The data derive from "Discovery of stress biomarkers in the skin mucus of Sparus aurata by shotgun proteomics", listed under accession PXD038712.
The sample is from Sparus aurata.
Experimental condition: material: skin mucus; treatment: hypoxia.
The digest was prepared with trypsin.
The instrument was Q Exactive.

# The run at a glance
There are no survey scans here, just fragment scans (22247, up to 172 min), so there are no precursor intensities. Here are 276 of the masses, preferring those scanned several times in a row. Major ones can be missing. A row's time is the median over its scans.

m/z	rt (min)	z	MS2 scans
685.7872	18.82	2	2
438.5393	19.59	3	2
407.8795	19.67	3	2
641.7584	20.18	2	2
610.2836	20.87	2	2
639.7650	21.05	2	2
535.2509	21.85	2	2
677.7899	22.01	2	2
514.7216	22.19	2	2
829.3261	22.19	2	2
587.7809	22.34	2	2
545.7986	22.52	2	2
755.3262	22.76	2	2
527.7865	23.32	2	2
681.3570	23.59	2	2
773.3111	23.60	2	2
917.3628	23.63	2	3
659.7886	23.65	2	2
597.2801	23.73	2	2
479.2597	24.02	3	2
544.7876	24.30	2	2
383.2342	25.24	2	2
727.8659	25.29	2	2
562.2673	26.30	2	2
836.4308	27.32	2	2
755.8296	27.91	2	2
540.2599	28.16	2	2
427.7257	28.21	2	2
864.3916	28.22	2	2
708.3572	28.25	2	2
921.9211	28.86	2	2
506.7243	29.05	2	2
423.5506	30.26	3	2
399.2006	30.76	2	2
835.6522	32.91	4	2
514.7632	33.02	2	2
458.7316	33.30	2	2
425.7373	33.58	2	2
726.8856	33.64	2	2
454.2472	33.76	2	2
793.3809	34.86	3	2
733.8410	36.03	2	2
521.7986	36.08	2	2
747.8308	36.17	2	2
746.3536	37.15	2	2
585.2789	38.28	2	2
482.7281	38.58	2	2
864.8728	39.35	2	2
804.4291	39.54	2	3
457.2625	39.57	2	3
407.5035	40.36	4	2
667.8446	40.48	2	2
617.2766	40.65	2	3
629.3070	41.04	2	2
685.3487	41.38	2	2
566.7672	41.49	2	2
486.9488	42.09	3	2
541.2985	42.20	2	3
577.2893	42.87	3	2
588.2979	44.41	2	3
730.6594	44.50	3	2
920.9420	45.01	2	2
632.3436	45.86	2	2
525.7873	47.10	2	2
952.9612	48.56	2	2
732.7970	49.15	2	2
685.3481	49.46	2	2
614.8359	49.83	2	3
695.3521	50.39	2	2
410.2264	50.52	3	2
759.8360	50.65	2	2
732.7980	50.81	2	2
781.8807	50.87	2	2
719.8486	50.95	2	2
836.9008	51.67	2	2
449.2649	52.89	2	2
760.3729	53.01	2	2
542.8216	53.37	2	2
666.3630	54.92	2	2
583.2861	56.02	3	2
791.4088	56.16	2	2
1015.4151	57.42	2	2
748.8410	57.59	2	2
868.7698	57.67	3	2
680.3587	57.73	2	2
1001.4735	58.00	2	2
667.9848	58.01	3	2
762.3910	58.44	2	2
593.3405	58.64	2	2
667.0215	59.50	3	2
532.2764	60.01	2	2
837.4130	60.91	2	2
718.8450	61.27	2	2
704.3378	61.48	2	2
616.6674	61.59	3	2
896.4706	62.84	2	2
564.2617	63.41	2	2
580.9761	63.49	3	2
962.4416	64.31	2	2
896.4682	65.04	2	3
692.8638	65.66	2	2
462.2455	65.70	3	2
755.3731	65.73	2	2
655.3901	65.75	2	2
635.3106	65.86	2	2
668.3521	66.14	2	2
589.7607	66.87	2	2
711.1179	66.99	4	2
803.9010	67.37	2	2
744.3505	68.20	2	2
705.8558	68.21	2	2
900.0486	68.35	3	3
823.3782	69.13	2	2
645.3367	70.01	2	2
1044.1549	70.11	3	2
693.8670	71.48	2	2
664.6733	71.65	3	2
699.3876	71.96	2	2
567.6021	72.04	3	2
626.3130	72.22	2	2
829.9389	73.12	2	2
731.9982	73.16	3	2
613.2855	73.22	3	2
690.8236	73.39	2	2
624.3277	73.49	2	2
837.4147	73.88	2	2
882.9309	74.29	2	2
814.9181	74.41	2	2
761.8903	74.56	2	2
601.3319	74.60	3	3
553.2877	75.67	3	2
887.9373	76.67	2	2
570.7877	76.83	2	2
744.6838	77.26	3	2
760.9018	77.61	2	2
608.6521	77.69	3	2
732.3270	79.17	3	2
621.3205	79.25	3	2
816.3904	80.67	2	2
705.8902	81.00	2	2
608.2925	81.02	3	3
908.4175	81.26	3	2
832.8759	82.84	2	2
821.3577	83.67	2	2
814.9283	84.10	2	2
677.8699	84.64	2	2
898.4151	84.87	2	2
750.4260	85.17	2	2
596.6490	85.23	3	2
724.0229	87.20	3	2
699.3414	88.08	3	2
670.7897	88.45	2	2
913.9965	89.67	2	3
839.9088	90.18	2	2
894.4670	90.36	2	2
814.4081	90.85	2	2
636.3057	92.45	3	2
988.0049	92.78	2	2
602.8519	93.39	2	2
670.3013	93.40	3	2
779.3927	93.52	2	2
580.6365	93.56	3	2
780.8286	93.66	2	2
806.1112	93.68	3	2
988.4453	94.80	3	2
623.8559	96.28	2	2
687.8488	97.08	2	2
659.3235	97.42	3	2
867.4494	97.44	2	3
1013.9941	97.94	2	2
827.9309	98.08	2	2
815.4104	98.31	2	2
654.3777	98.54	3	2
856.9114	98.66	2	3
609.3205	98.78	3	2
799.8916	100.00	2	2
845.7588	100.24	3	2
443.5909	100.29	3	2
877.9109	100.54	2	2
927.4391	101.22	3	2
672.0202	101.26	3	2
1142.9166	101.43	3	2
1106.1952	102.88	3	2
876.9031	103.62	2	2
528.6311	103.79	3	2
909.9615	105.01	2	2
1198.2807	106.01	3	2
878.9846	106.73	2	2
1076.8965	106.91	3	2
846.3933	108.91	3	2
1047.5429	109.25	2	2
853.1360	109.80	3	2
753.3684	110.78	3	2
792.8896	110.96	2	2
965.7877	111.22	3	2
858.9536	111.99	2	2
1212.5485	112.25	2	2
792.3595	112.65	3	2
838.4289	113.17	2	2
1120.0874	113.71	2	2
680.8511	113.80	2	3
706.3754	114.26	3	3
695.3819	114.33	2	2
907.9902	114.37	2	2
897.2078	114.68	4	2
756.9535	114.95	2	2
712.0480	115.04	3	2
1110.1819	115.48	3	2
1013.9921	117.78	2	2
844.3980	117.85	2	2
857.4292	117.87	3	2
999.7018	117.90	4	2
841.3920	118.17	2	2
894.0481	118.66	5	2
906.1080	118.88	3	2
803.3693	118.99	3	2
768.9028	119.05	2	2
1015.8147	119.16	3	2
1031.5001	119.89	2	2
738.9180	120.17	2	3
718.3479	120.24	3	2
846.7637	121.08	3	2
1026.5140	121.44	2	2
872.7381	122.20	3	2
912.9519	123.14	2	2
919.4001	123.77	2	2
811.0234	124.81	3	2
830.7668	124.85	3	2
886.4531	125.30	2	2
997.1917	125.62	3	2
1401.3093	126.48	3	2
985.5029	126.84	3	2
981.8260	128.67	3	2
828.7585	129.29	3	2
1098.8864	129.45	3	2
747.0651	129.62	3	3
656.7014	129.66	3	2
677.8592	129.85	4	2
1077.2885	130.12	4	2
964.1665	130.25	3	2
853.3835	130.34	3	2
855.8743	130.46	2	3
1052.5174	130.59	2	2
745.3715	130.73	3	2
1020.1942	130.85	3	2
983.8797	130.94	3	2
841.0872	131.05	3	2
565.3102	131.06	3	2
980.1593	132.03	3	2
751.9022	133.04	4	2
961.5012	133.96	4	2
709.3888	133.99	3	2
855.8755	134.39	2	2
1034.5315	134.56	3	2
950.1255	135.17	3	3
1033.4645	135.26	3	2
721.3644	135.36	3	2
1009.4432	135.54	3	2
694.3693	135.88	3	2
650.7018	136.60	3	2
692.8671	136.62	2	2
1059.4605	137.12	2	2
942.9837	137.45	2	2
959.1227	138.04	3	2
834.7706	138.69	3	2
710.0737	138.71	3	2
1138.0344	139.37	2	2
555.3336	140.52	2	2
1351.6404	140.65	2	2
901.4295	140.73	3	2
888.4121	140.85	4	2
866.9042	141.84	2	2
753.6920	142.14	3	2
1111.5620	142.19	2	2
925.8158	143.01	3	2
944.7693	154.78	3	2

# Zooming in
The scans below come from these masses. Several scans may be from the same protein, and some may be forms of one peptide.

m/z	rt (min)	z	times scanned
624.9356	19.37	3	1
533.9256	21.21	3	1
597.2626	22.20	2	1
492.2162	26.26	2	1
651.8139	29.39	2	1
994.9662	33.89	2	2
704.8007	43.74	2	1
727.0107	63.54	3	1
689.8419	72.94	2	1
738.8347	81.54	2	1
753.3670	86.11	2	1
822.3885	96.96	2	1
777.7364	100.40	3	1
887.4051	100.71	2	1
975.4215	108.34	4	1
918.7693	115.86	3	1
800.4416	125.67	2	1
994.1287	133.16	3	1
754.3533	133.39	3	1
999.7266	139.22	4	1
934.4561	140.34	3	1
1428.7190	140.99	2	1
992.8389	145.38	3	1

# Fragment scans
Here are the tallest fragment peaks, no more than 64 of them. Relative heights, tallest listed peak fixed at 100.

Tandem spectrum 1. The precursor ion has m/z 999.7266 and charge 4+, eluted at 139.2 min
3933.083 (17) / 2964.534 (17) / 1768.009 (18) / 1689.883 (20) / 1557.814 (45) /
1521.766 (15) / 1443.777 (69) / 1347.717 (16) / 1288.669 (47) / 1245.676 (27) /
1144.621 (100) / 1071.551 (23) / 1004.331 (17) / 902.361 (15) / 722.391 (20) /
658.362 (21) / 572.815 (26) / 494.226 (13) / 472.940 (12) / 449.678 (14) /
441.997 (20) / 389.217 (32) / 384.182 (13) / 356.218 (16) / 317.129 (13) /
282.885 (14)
Ion assignments:
m/z 1144.621: y9
m/z 572.815: y9++
m/z 1245.676: y10
m/z 1443.777: y12
m/z 722.391: y12++
m/z 1557.814: y13
m/z 389.217: b3
m/z 317.129: NMA internal
Possible peptides: {"FLQMC[Carbamidomethyl]DSKEEGVDGDNVNMAVVNPTTPAQYFHLLR": "60%"}
From: 2-oxoadipate dehydrogenase complex component E1 (DHTKD1, A0A671UUT2), if the peptide is right

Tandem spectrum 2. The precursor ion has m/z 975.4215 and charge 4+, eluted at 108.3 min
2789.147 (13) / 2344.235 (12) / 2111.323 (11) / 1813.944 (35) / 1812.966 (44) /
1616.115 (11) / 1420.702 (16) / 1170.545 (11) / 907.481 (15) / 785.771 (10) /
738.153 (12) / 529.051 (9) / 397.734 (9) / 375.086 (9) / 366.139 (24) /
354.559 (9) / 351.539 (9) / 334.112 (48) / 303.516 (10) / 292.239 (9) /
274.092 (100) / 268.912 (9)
Ion assignments: none
Possible peptides: unassigned

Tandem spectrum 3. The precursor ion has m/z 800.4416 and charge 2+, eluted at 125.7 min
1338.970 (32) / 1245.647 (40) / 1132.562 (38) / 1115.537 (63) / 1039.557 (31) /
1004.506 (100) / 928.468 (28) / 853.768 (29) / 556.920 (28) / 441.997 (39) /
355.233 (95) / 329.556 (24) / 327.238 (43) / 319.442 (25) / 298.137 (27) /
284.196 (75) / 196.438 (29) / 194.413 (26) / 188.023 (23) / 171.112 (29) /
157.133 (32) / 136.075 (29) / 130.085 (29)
Ion assignments:
m/z 1004.506: y8
m/z 1132.562: y9
m/z 1245.647: y10
m/z 171.112: b2
m/z 284.196: b3
m/z 355.233: b4
m/z 130.085: y1-NH3
m/z 1115.537: y9-NH3
m/z 327.238: a4
Possible peptides: {"LGLAIQEINQMIEK": "90%"}
From: deoxyhypusine synthase (DHPS, A0A671WRM8)

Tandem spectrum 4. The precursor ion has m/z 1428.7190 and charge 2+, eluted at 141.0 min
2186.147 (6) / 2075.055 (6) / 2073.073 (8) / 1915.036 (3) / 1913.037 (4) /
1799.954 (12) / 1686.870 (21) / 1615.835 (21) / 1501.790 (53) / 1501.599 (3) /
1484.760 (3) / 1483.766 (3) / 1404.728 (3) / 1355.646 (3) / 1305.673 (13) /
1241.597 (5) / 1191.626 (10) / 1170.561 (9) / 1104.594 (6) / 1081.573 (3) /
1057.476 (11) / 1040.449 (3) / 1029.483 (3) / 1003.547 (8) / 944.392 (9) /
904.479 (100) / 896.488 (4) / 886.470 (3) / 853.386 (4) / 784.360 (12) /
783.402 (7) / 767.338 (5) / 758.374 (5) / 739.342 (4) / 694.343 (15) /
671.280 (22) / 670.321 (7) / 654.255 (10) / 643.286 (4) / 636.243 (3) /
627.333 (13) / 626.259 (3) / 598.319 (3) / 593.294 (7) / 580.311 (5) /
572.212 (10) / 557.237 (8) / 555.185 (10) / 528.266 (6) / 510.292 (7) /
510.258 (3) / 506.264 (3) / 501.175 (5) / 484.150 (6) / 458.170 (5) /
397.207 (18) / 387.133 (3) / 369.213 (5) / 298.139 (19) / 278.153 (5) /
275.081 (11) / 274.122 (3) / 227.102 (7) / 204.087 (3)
Ion assignments:
m/z 278.153: y2
m/z 506.264: y4
m/z 593.294: y5
m/z 694.343: y6
m/z 904.479: y8
m/z 1003.547: y9
m/z 1104.594: y10
m/z 1191.626: y11
m/z 1305.673: y12
m/z 1404.728: y13
m/z 1501.790: y14
m/z 1615.835: y15
m/z 1686.870: y16
m/z 1799.954: y17
m/z 1913.037: y18
m/z 2073.073: y19
m/z 2186.147: y20
m/z 275.081: b2
m/z 501.175: b4
m/z 572.212: b5
m/z 671.280: b6
m/z 784.360: b7
m/z 944.392: b8
m/z 1057.476: b9
m/z 1170.561: b10
m/z 1241.597: b11
m/z 1355.646: b12
m/z 886.470: y8-H2O
m/z 1483.766: y14-H2O
m/z 1484.760: y14-NH3
m/z 484.150: b4-NH3
m/z 555.185: b5-NH3
m/z 654.255: b6-NH3
m/z 767.338: b7-NH3
m/z 1040.449: b9-NH3
m/z 643.286: a6
m/z 1029.483: a9
m/z 227.102: PE internal
m/z 274.122: IC[Carbamidomethyl] internal
m/z 298.139: PEA internal
m/z 387.133: C[Carbamidomethyl]PE internal
m/z 397.207: PEAV internal
m/z 458.170: C[Carbamidomethyl]PEA internal
m/z 510.292: PEAVI internal
m/z 528.266: PITSE internal
m/z 598.319: PVNSTV internal
m/z 627.333: PITSEV internal
m/z 670.321: PEAVIC[Carbamidomethyl] internal
Possible peptides: {"NC[Carbamidomethyl]PEAVIC[Carbamidomethyl]IIANPVNSTVPITSEVMK": "99%"}
From: Malate dehydrogenase (MDH2, A0A671X6Z0)

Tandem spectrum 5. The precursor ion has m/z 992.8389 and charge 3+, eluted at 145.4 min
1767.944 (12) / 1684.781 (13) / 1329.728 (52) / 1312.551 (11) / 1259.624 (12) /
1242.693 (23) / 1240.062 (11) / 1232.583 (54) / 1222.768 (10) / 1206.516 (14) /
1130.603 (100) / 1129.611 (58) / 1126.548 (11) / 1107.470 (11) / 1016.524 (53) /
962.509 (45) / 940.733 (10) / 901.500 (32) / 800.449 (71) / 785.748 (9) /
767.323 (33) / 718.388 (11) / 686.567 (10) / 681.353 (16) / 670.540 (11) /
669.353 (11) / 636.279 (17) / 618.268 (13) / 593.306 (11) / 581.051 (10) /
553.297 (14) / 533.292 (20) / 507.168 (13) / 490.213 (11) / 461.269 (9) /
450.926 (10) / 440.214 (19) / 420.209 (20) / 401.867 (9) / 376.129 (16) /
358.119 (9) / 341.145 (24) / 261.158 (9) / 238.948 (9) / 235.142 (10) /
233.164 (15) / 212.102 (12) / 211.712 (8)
Ion assignments:
m/z 420.209: y4
m/z 533.292: y5
m/z 800.449: y8
m/z 901.500: y9
m/z 1016.524: y10
m/z 1129.611: y11
m/z 1242.693: y12
m/z 1329.728: y13
m/z 261.158: b2
m/z 636.279: b5
m/z 767.323: b6
m/z 1107.470: b9
m/z 1206.516: b10
m/z 490.213: b4-H2O
m/z 618.268: b5-H2O
m/z 233.164: a2
m/z 212.102: PN internal
m/z 341.145: PNE internal
m/z 358.119: C[Carbamidomethyl]SQ-H2O internal
m/z 376.129: C[Carbamidomethyl]SQ internal
m/z 440.214: PNEV internal
m/z 507.168: C[Carbamidomethyl]SQM internal
m/z 553.297: PNEVL internal
m/z 681.353: PNEVLQ internal
Possible peptides: {"FIC[Carbamidomethyl]SQMPNEVLQSISIIDTPGILSGEK": "99%"}
From: EH-domain containing 4 (ehd4, A0A671V8X3)

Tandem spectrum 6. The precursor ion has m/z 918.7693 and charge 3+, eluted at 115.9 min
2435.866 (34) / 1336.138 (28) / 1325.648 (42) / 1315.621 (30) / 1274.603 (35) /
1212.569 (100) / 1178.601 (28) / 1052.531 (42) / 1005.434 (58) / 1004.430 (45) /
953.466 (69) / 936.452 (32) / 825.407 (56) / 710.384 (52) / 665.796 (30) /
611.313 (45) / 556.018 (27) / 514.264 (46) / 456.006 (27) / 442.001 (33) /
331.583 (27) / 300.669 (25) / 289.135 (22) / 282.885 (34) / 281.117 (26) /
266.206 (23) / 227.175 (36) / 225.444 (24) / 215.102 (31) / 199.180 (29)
Ion assignments:
m/z 611.313: y5
m/z 710.384: y6
m/z 825.407: y7
m/z 953.466: y8
m/z 1052.531: y9
m/z 1212.569: y10
m/z 1325.648: y11
m/z 1004.430: b8
m/z 665.796: b11++
m/z 215.102: DV internal
Possible peptides: {"ISMFC[Carbamidomethyl]HVEPTQVIC[Carbamidomethyl]VQDVSSVYR": "90%"}
From: CTP synthase (CTPS1, A0A671WKC8)

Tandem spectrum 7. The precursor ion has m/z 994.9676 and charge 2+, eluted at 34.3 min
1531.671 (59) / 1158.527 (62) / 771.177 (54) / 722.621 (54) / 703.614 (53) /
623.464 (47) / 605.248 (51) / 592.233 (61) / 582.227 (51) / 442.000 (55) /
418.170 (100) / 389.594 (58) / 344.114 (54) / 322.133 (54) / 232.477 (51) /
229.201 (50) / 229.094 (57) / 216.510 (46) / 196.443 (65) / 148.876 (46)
Ion assignments: none
Possible peptides: none found

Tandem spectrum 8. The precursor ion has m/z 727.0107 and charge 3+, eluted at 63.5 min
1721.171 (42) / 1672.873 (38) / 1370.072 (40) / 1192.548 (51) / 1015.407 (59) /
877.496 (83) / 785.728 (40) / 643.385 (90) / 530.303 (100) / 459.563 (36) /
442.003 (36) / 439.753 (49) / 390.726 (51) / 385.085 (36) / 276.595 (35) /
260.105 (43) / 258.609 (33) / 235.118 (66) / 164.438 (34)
Ion assignments:
m/z 530.303: y5
m/z 643.385: y6
m/z 390.726: y7++
m/z 877.496: y8
m/z 1015.407: b9
Possible peptides: {"[Gln->pyro-Glu]-QMERDESVGESAPHIANIGR": "90%"}
From: F-actin-capping protein subunit beta (CAPZB, A0A671TJJ0)

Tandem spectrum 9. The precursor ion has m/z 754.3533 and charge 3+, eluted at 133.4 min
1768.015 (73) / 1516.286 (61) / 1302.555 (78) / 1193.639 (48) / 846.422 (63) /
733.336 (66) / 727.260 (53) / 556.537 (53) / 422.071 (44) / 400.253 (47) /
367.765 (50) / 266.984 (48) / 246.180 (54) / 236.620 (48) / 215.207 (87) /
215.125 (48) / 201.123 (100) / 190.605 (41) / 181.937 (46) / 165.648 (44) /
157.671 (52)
Ion assignments:
m/z 246.180: y2
m/z 733.336: y6
m/z 846.422: y7
m/z 1302.555: b11
m/z 236.620: y4-H2O++
m/z 201.123: a2
Possible peptides: {"DITDLHETFDDIINEEDVK": "60%"}
From: a variant or close relative of C3/C5 convertase (LOC115594248, A0A671VIF6), if the peptide is right

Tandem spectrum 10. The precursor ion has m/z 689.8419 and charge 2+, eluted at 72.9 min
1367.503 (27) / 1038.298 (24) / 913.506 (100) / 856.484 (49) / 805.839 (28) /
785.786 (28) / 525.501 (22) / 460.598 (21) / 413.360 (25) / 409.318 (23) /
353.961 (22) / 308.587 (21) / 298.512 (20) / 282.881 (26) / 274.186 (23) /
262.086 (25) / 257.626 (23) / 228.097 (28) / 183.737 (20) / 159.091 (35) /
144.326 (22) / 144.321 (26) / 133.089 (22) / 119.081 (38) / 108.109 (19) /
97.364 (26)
Ion assignments:
m/z 274.186: y2
m/z 856.484: y8
m/z 913.506: y9
m/z 262.086: b2
Possible peptides: {"TC[Carbamidomethyl]GFGPEAVVSVR": "90%"}
From: Phosphoribosylformylglycinamidine synthase (PFAS, A0A671VX58)

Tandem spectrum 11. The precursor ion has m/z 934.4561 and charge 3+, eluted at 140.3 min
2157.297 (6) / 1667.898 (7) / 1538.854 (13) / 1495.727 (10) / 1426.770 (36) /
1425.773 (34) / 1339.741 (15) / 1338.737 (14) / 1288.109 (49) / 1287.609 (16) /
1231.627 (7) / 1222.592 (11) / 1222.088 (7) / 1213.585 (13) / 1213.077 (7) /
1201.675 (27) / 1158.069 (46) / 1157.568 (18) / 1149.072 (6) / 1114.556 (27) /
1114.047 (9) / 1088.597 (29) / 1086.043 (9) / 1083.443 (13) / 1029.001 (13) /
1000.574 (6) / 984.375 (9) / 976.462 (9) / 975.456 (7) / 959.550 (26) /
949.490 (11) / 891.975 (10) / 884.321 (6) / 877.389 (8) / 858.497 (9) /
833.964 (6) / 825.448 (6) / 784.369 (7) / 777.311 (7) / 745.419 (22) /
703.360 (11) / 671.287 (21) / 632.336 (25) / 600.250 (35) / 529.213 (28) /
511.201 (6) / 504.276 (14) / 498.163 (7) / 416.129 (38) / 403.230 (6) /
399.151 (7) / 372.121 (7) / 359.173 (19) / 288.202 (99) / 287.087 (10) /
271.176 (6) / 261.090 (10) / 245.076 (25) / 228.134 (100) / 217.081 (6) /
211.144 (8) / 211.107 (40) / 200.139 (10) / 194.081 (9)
Ion assignments:
m/z 288.202: y2
m/z 403.230: y3
m/z 504.276: y4
m/z 632.336: y5
m/z 745.419: y6
m/z 858.497: y7
m/z 959.550: y8
m/z 1088.597: y9
m/z 1201.675: y10
m/z 1338.737: y11
m/z 1425.773: y12
m/z 1538.854: y13
m/z 833.964: y14++
m/z 1029.001: y17++
m/z 1114.047: y19++
m/z 1157.568: y20++
m/z 1222.088: y21++
m/z 1287.609: y22++
m/z 228.134: b2
m/z 359.173: b3
m/z 271.176: y2-NH3
m/z 825.448: y14-NH3++
m/z 1213.077: y21-H2O++
m/z 1213.585: y21-NH3++
m/z 211.107: b2-NH3
m/z 200.139: a2
m/z 217.081: ES internal
m/z 261.090: ME internal
m/z 1158.069: y20++ 13C
m/z 1222.592: y21++ 13C
m/z 1339.741: y11 13C
m/z 1426.770: y12 13C
Possible peptides: {"VQMESGLC[Carbamidomethyl]DDQLSHLETLLQTDIR": "99%"}
From: Plectin b (LOC115567390, A0A671WSJ2)

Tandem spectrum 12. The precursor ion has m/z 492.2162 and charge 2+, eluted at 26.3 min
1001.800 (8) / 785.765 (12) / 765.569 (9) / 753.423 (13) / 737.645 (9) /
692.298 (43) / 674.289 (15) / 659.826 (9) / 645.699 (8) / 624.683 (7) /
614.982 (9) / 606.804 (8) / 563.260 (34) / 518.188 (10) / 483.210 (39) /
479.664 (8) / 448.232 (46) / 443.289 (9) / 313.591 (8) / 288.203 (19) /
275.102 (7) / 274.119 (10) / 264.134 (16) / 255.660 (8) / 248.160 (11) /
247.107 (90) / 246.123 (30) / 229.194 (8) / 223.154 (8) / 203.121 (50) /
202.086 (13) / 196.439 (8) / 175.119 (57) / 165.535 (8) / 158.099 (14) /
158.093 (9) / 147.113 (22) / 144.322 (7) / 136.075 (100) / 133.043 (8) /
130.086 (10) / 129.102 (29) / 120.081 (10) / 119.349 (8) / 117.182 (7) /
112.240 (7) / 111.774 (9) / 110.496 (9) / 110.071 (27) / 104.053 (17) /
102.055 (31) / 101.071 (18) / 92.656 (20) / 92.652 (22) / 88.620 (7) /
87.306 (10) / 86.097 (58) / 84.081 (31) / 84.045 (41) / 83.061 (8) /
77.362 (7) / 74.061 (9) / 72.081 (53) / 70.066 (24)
Ion assignments:
m/z 175.119: y1
m/z 288.203: y2
m/z 448.232: y3
m/z 563.260: y4
m/z 692.298: y5
m/z 158.093: y1-NH3
m/z 674.289: y5-H2O
m/z 274.119: b2-H2O
m/z 275.102: b2-NH3
m/z 518.188: b4-H2O
m/z 101.071: a1
m/z 264.134: a2
m/z 483.210: p-H2O++
m/z 84.045: Imm-E-H2O
m/z 86.097: Imm-L/I
m/z 102.055: Imm-E
m/z 133.043: Imm-C(cam)
m/z 136.075: Imm-Y
Possible peptides: {"QYEDC[Carbamidomethyl]LR": "98%"}
From: Plectin b (LOC115567390, A0A671WSJ2)

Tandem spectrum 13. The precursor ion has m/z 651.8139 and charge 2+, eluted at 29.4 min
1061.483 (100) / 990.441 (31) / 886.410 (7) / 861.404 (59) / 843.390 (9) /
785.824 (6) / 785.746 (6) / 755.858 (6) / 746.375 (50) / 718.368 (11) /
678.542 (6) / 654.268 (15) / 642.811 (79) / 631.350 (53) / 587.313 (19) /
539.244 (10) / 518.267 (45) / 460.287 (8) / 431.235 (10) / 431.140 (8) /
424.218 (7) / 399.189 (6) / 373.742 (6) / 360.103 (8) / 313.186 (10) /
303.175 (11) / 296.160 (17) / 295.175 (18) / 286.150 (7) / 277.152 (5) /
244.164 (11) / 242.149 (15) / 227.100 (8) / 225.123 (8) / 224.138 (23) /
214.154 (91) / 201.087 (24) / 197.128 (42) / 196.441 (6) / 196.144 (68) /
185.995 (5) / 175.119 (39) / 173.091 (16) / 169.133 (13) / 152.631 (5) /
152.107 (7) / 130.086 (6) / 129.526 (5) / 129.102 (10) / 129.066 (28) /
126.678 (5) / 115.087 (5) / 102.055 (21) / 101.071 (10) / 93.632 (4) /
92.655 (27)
Ion assignments:
m/z 175.119: y1
m/z 303.175: y2
m/z 431.235: y3
m/z 518.267: y4
m/z 631.350: y5
m/z 746.375: y6
m/z 861.404: y7
m/z 990.441: y8
m/z 1061.483: y9
m/z 242.149: b2
m/z 313.186: b3
m/z 286.150: y2-NH3
m/z 843.390: y7-H2O
m/z 224.138: b2-H2O
m/z 225.123: b2-NH3
m/z 295.175: b3-H2O
m/z 296.160: b3-NH3
m/z 424.218: b4-H2O
m/z 539.244: b5-H2O
m/z 654.268: b6-H2O
m/z 101.071: a1
m/z 214.154: a2
m/z 642.811: p-H2O++
m/z 173.091: AE-CO internal
m/z 201.087: AE internal
m/z 360.103: EDD internal
m/z 431.140: AEDD internal
m/z 102.055: Imm-E
Possible peptides: {"QIAEDDLSQQR": "90%"}
From: Plectin b (LOC115567390, A0A671WSJ2)

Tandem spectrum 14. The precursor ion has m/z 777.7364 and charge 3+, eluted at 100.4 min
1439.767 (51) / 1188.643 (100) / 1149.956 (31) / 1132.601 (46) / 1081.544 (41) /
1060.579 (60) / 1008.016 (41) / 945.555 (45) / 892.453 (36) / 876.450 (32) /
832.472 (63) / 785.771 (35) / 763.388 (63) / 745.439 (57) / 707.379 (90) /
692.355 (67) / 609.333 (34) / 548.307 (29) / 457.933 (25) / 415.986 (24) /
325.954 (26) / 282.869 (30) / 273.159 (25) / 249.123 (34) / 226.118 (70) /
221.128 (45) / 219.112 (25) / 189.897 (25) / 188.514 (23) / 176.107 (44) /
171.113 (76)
Ion assignments:
m/z 548.307: y5
m/z 692.355: y7
m/z 763.388: y8
m/z 1132.601: y11
m/z 1439.767: y14
m/z 171.113: b2
m/z 892.453: b9
m/z 876.450: y17-NH3++
Possible peptides: {"VAFTGSTEVGHLIQQASGSSNLK": "90%"}
From: aldehyde dehydrogenase (NAD(+)) (ALDH2, A0A671XID6)

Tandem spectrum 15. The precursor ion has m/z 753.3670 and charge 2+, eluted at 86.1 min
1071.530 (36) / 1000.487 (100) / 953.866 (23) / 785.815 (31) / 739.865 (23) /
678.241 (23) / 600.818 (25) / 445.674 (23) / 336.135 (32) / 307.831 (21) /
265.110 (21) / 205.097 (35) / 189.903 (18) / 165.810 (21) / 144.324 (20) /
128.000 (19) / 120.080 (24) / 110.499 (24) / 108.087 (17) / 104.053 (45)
Ion assignments:
m/z 1000.487: y9
m/z 1071.530: y10
m/z 205.097: b2
m/z 336.135: b3
m/z 104.053: Imm-M
m/z 120.080: Imm-F
Possible peptides: {"FGMVAPDVQIEDGK": "90%"}
From: SUMO-activating enzyme subunit 2 (UBA2, A0A671UV35)

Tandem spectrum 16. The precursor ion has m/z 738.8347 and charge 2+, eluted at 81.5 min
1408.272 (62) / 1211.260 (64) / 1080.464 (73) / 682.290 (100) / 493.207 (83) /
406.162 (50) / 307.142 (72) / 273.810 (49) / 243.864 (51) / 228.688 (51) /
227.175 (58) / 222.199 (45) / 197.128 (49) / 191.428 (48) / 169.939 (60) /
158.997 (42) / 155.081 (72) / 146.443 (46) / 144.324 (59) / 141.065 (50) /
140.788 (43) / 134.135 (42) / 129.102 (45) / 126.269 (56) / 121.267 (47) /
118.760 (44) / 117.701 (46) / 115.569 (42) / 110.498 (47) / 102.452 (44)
Ion assignments:
m/z 307.142: y2
m/z 493.207: y4
m/z 1080.464: y9
m/z 682.290: y12++
m/z 129.102: y1-H2O
Possible peptides: {"LPGEGAC[Carbamidomethyl]LWDAC[Carbamidomethyl]K": "90%"}
From: Phosphoribosylformylglycinamidine synthase (PFAS, A0A671VX58)

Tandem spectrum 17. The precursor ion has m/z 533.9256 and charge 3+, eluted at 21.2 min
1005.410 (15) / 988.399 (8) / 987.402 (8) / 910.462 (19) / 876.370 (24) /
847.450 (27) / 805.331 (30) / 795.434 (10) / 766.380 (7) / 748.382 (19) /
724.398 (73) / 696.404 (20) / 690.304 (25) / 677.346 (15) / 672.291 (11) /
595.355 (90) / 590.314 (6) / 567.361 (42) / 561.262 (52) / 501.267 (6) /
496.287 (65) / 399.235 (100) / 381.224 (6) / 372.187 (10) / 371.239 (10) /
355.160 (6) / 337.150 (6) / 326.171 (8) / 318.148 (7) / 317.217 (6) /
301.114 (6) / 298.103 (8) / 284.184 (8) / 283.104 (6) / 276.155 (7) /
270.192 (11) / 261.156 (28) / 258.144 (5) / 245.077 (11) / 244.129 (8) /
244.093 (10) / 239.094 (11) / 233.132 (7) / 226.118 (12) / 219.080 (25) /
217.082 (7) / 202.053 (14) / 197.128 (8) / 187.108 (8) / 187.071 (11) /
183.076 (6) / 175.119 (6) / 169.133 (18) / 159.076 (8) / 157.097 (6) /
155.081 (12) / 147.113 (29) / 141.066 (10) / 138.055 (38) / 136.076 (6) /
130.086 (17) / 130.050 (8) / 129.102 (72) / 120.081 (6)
Ion assignments:
m/z 147.113: y1
m/z 261.156: y2
m/z 561.262: y5
m/z 690.304: y6
m/z 805.331: y7
m/z 876.370: y8
m/z 1005.410: y9
m/z 270.192: b2
m/z 399.235: b3
m/z 496.287: b4
m/z 595.355: b5
m/z 724.398: b6
m/z 795.434: b7
m/z 910.462: b8
m/z 129.102: y1-H2O
m/z 130.086: y1-NH3
m/z 244.129: y2-NH3
m/z 372.187: y3-H2O
m/z 672.291: y6-H2O
m/z 987.402: y9-H2O
m/z 381.224: b3-H2O
m/z 371.239: a3
m/z 567.361: a5
m/z 696.404: a6
m/z 159.076: AD-CO internal
m/z 169.133: PV-CO internal
m/z 187.071: AD internal
m/z 197.128: PV internal
m/z 217.082: DE-CO internal
m/z 244.093: NE internal
m/z 245.077: DE internal
m/z 283.104: EGN-H2O internal
m/z 301.114: EGN internal
m/z 326.171: EPV internal
m/z 988.399: y9-H2O 13C
Possible peptides: {"RLEPVEADEGNENK": "99%"}
From: deoxyhypusine synthase (DHPS, A0A671WRM8)

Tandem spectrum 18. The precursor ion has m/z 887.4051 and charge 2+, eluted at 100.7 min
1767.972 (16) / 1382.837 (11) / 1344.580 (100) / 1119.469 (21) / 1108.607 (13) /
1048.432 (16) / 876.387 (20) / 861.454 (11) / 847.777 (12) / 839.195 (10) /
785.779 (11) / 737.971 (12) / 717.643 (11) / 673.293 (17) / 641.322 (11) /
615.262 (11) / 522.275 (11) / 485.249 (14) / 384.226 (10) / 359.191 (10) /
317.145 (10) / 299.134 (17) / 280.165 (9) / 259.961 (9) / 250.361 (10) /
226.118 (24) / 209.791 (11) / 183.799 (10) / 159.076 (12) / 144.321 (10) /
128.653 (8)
Ion assignments:
m/z 485.249: y3
m/z 876.387: y6
m/z 1048.432: y8
m/z 1119.469: y9
m/z 1344.580: y11
m/z 159.076: b2
m/z 317.145: b4
m/z 615.262: y10-H2O++
m/z 299.134: b4-H2O
m/z 226.118: PQ internal
m/z 359.191: SASL internal
Possible peptides: {"ASASLPQAGDEFDFYR": "90%"}
From: Exosome complex component 10 (EXOSC10, A0A671VE92)

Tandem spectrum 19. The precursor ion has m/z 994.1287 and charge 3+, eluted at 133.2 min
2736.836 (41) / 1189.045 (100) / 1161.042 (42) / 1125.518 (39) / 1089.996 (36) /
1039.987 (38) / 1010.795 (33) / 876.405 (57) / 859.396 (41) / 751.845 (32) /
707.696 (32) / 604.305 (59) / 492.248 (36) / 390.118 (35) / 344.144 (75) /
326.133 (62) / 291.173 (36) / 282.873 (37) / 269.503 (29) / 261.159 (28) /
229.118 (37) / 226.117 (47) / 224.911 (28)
Ion assignments:
m/z 876.405: y7
m/z 1189.045: y21++
m/z 229.118: b2
m/z 344.144: b3
m/z 326.133: b3-H2O
m/z 261.159: FI internal
Possible peptides: {"EVDFIGAAEAC[Carbamidomethyl]RGEINSWVEQQTENK": "60%"}
From: Leukocyte elastase inhibitor (SERPINB1, A0A671VW89), if the peptide is right

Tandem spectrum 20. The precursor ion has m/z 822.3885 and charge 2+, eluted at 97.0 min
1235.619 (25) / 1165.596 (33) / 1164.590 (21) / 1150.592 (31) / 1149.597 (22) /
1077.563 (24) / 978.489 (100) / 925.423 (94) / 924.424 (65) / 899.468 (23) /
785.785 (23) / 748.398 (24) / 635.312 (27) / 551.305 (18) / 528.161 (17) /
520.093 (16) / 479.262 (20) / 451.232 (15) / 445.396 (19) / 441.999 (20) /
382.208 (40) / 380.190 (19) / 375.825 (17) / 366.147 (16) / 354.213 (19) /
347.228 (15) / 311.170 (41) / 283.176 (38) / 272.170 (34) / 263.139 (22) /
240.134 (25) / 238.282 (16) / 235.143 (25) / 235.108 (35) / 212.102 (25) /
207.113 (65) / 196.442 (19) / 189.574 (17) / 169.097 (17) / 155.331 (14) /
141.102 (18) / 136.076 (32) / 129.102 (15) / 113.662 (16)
Ion assignments:
m/z 635.312: y5
m/z 748.398: y6
m/z 1149.597: y11
m/z 235.108: b2
m/z 366.147: b3
m/z 129.102: y1-H2O
m/z 207.113: a2
m/z 1150.592: y11 13C
Possible peptides: {"SFMESGGTVLSTNWK": "90%"}
From: SGT1 homolog, MIS12 kinetochore complex assembly cochaperone (SUGT1, A0A671WQ40)

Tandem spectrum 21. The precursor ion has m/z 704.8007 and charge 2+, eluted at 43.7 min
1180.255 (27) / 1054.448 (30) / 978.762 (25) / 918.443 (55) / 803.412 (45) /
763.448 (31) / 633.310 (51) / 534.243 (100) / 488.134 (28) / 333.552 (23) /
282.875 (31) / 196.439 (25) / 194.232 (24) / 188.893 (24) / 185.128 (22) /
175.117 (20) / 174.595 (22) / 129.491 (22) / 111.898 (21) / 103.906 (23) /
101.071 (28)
Ion assignments:
m/z 175.117: y1
m/z 534.243: y5
m/z 633.310: y6
m/z 803.412: y8
m/z 918.443: y9
Possible peptides: {"DC[Carbamidomethyl]NTDGLVGAAC[Carbamidomethyl]R": "90%"}
From: Complement component C9 (c9, A0A671XHX8)

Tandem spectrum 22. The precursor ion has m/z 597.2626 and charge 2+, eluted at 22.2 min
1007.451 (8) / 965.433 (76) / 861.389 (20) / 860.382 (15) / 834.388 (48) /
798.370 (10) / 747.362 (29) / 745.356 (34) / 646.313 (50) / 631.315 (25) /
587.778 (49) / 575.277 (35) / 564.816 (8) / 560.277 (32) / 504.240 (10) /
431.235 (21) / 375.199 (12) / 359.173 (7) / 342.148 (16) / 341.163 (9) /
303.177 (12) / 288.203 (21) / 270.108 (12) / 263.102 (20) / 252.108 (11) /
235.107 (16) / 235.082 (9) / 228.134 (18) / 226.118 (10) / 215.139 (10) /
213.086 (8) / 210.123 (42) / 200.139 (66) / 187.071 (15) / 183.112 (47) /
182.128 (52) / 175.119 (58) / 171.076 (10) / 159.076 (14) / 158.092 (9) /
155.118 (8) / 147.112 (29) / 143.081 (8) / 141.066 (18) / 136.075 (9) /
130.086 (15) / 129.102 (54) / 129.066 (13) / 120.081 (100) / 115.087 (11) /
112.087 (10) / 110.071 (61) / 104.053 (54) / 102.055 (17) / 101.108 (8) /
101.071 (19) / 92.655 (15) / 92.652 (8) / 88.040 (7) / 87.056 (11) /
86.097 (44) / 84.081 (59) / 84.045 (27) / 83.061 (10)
Ion assignments:
m/z 175.119: y1
m/z 303.177: y2
m/z 431.235: y3
m/z 560.277: y4
m/z 631.315: y5
m/z 745.356: y6
m/z 860.382: y7
m/z 1007.451: y8
m/z 187.071: b2
m/z 158.092: y1-NH3
m/z 159.076: a2
m/z 84.045: Imm-E-H2O
m/z 87.056: Imm-N
m/z 88.040: Imm-D
m/z 101.071: Imm-Q
m/z 102.055: Imm-E
m/z 112.087: Imm-R-NH3
m/z 120.081: Imm-F
Possible peptides: {"ADFDNAEQQR": "99%"}
From: Plectin b (LOC115567390, A0A671WSJ2)

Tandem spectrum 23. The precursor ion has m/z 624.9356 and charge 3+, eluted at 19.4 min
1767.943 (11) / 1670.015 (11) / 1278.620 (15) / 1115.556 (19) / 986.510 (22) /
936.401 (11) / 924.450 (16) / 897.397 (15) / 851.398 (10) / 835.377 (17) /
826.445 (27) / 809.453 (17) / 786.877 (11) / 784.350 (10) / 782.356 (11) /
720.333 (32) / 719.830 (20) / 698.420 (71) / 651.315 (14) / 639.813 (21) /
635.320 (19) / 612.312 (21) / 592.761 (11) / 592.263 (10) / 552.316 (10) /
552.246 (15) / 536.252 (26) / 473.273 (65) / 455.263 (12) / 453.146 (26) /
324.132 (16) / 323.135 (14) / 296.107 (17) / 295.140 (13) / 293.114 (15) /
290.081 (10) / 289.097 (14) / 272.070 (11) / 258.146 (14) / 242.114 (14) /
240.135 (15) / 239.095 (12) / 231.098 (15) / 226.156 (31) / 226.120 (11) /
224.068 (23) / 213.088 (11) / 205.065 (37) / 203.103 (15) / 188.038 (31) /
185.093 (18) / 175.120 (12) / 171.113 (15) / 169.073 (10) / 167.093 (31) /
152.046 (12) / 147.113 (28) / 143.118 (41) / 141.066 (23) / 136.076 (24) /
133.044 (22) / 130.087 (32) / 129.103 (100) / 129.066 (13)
Ion assignments:
m/z 147.113: y1
m/z 473.273: y4
m/z 698.420: y6
m/z 986.510: y8
m/z 1115.556: y9
m/z 1278.620: y10
m/z 639.813: y10++
m/z 719.830: y11++
m/z 784.350: y12++
m/z 205.065: b2
m/z 129.103: y1-H2O
m/z 130.087: y1-NH3
m/z 258.146: y2-NH3
m/z 455.263: y4-H2O
m/z 809.453: y7-NH3
m/z 141.066: b2-CH4SO
m/z 242.114: b3-CH4SO
m/z 453.146: EC[Carbamidomethyl]Y internal
m/z 552.316: PKPTQ internal
m/z 133.044: Imm-C(cam)
m/z 136.076: Imm-Y
m/z 720.333: y11++ 13C
Possible peptides: {"GM[Oxidation]TEC[Carbamidomethyl]YEC[Carbamidomethyl]QPKPTQK": "99%"}
From: SUMO-activating enzyme subunit 2 (UBA2, A0A671UV35)

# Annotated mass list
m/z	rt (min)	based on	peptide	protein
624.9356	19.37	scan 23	GM[Oxidation]TEC[Carbamidomethyl]YEC[Carbamidomethyl]QPKPTQK	UBA2
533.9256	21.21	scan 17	RLEPVEADEGNENK	DHPS
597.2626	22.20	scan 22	ADFDNAEQQR	Plectin b (A0A671WSJ2)
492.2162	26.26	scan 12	QYEDC[Carbamidomethyl]LR	Plectin b (A0A671WSJ2)
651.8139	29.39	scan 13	QIAEDDLSQQR	Plectin b (A0A671WSJ2)
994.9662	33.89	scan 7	unknown	-
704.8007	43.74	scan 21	DC[Carbamidomethyl]NTDGLVGAAC[Carbamidomethyl]R	Complement component C9 (A0A671XHX8)
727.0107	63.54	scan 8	[Gln->pyro-Glu]-QMERDESVGESAPHIANIGR	CAPZB
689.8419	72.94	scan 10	TC[Carbamidomethyl]GFGPEAVVSVR	PFAS
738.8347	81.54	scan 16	LPGEGAC[Carbamidomethyl]LWDAC[Carbamidomethyl]K	PFAS
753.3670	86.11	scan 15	FGMVAPDVQIEDGK	UBA2
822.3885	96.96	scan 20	SFMESGGTVLSTNWK	SUGT1
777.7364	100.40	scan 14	VAFTGSTEVGHLIQQASGSSNLK	ALDH2
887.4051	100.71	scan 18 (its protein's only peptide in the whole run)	ASASLPQAGDEFDFYR	EXOSC10 (rests on one peptide)
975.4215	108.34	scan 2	unknown	-
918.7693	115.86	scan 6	ISMFC[Carbamidomethyl]HVEPTQVIC[Carbamidomethyl]VQDVSSVYR	CTPS1
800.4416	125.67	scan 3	LGLAIQEINQMIEK	DHPS
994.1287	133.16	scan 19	EVDFIGAAEAC[Carbamidomethyl]RGEINSWVEQQTENK (uncertain)	SERPINB1, if the peptide is right
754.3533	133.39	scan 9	DITDLHETFDDIINEEDVK (uncertain)	a variant or close relative of C3/C5 convertase (A0A671VIF6), if the peptide is right
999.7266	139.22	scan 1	FLQMC[Carbamidomethyl]DSKEEGVDGDNVNMAVVNPTTPAQYFHLLR (uncertain)	DHTKD1, if the peptide is right
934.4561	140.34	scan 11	VQMESGLC[Carbamidomethyl]DDQLSHLETLLQTDIR	Plectin b (A0A671WSJ2)
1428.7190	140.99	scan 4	NC[Carbamidomethyl]PEAVIC[Carbamidomethyl]IIANPVNSTVPITSEVMK	MDH2
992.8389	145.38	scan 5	FIC[Carbamidomethyl]SQMPNEVLQSISIIDTPGILSGEK	ehd4

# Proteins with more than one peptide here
- Scans 3 and 17: 2 peptides of deoxyhypusine synthase (DHPS, A0A671WRM8). These scans cover residues 65-92 of its 375 residues.
- Scans 10 and 16: 2 peptides of Phosphoribosylformylglycinamidine synthase (PFAS, A0A671VX58). These scans cover residues 829-841 and 1036-1048 of its 1382 residues.
- Scans 11, 12, 13 and 22: 4 peptides of Plectin b (LOC115567390, A0A671WSJ2). These scans cover residues 453-476, 1161-1167, 1774-1783 and 2340-2350 of its 4581 residues.
- Scans 15 and 23: 2 peptides of SUMO-activating enzyme subunit 2 (UBA2, A0A671UV35). These scans cover residues 155-169 and 469-482 of its 650 residues.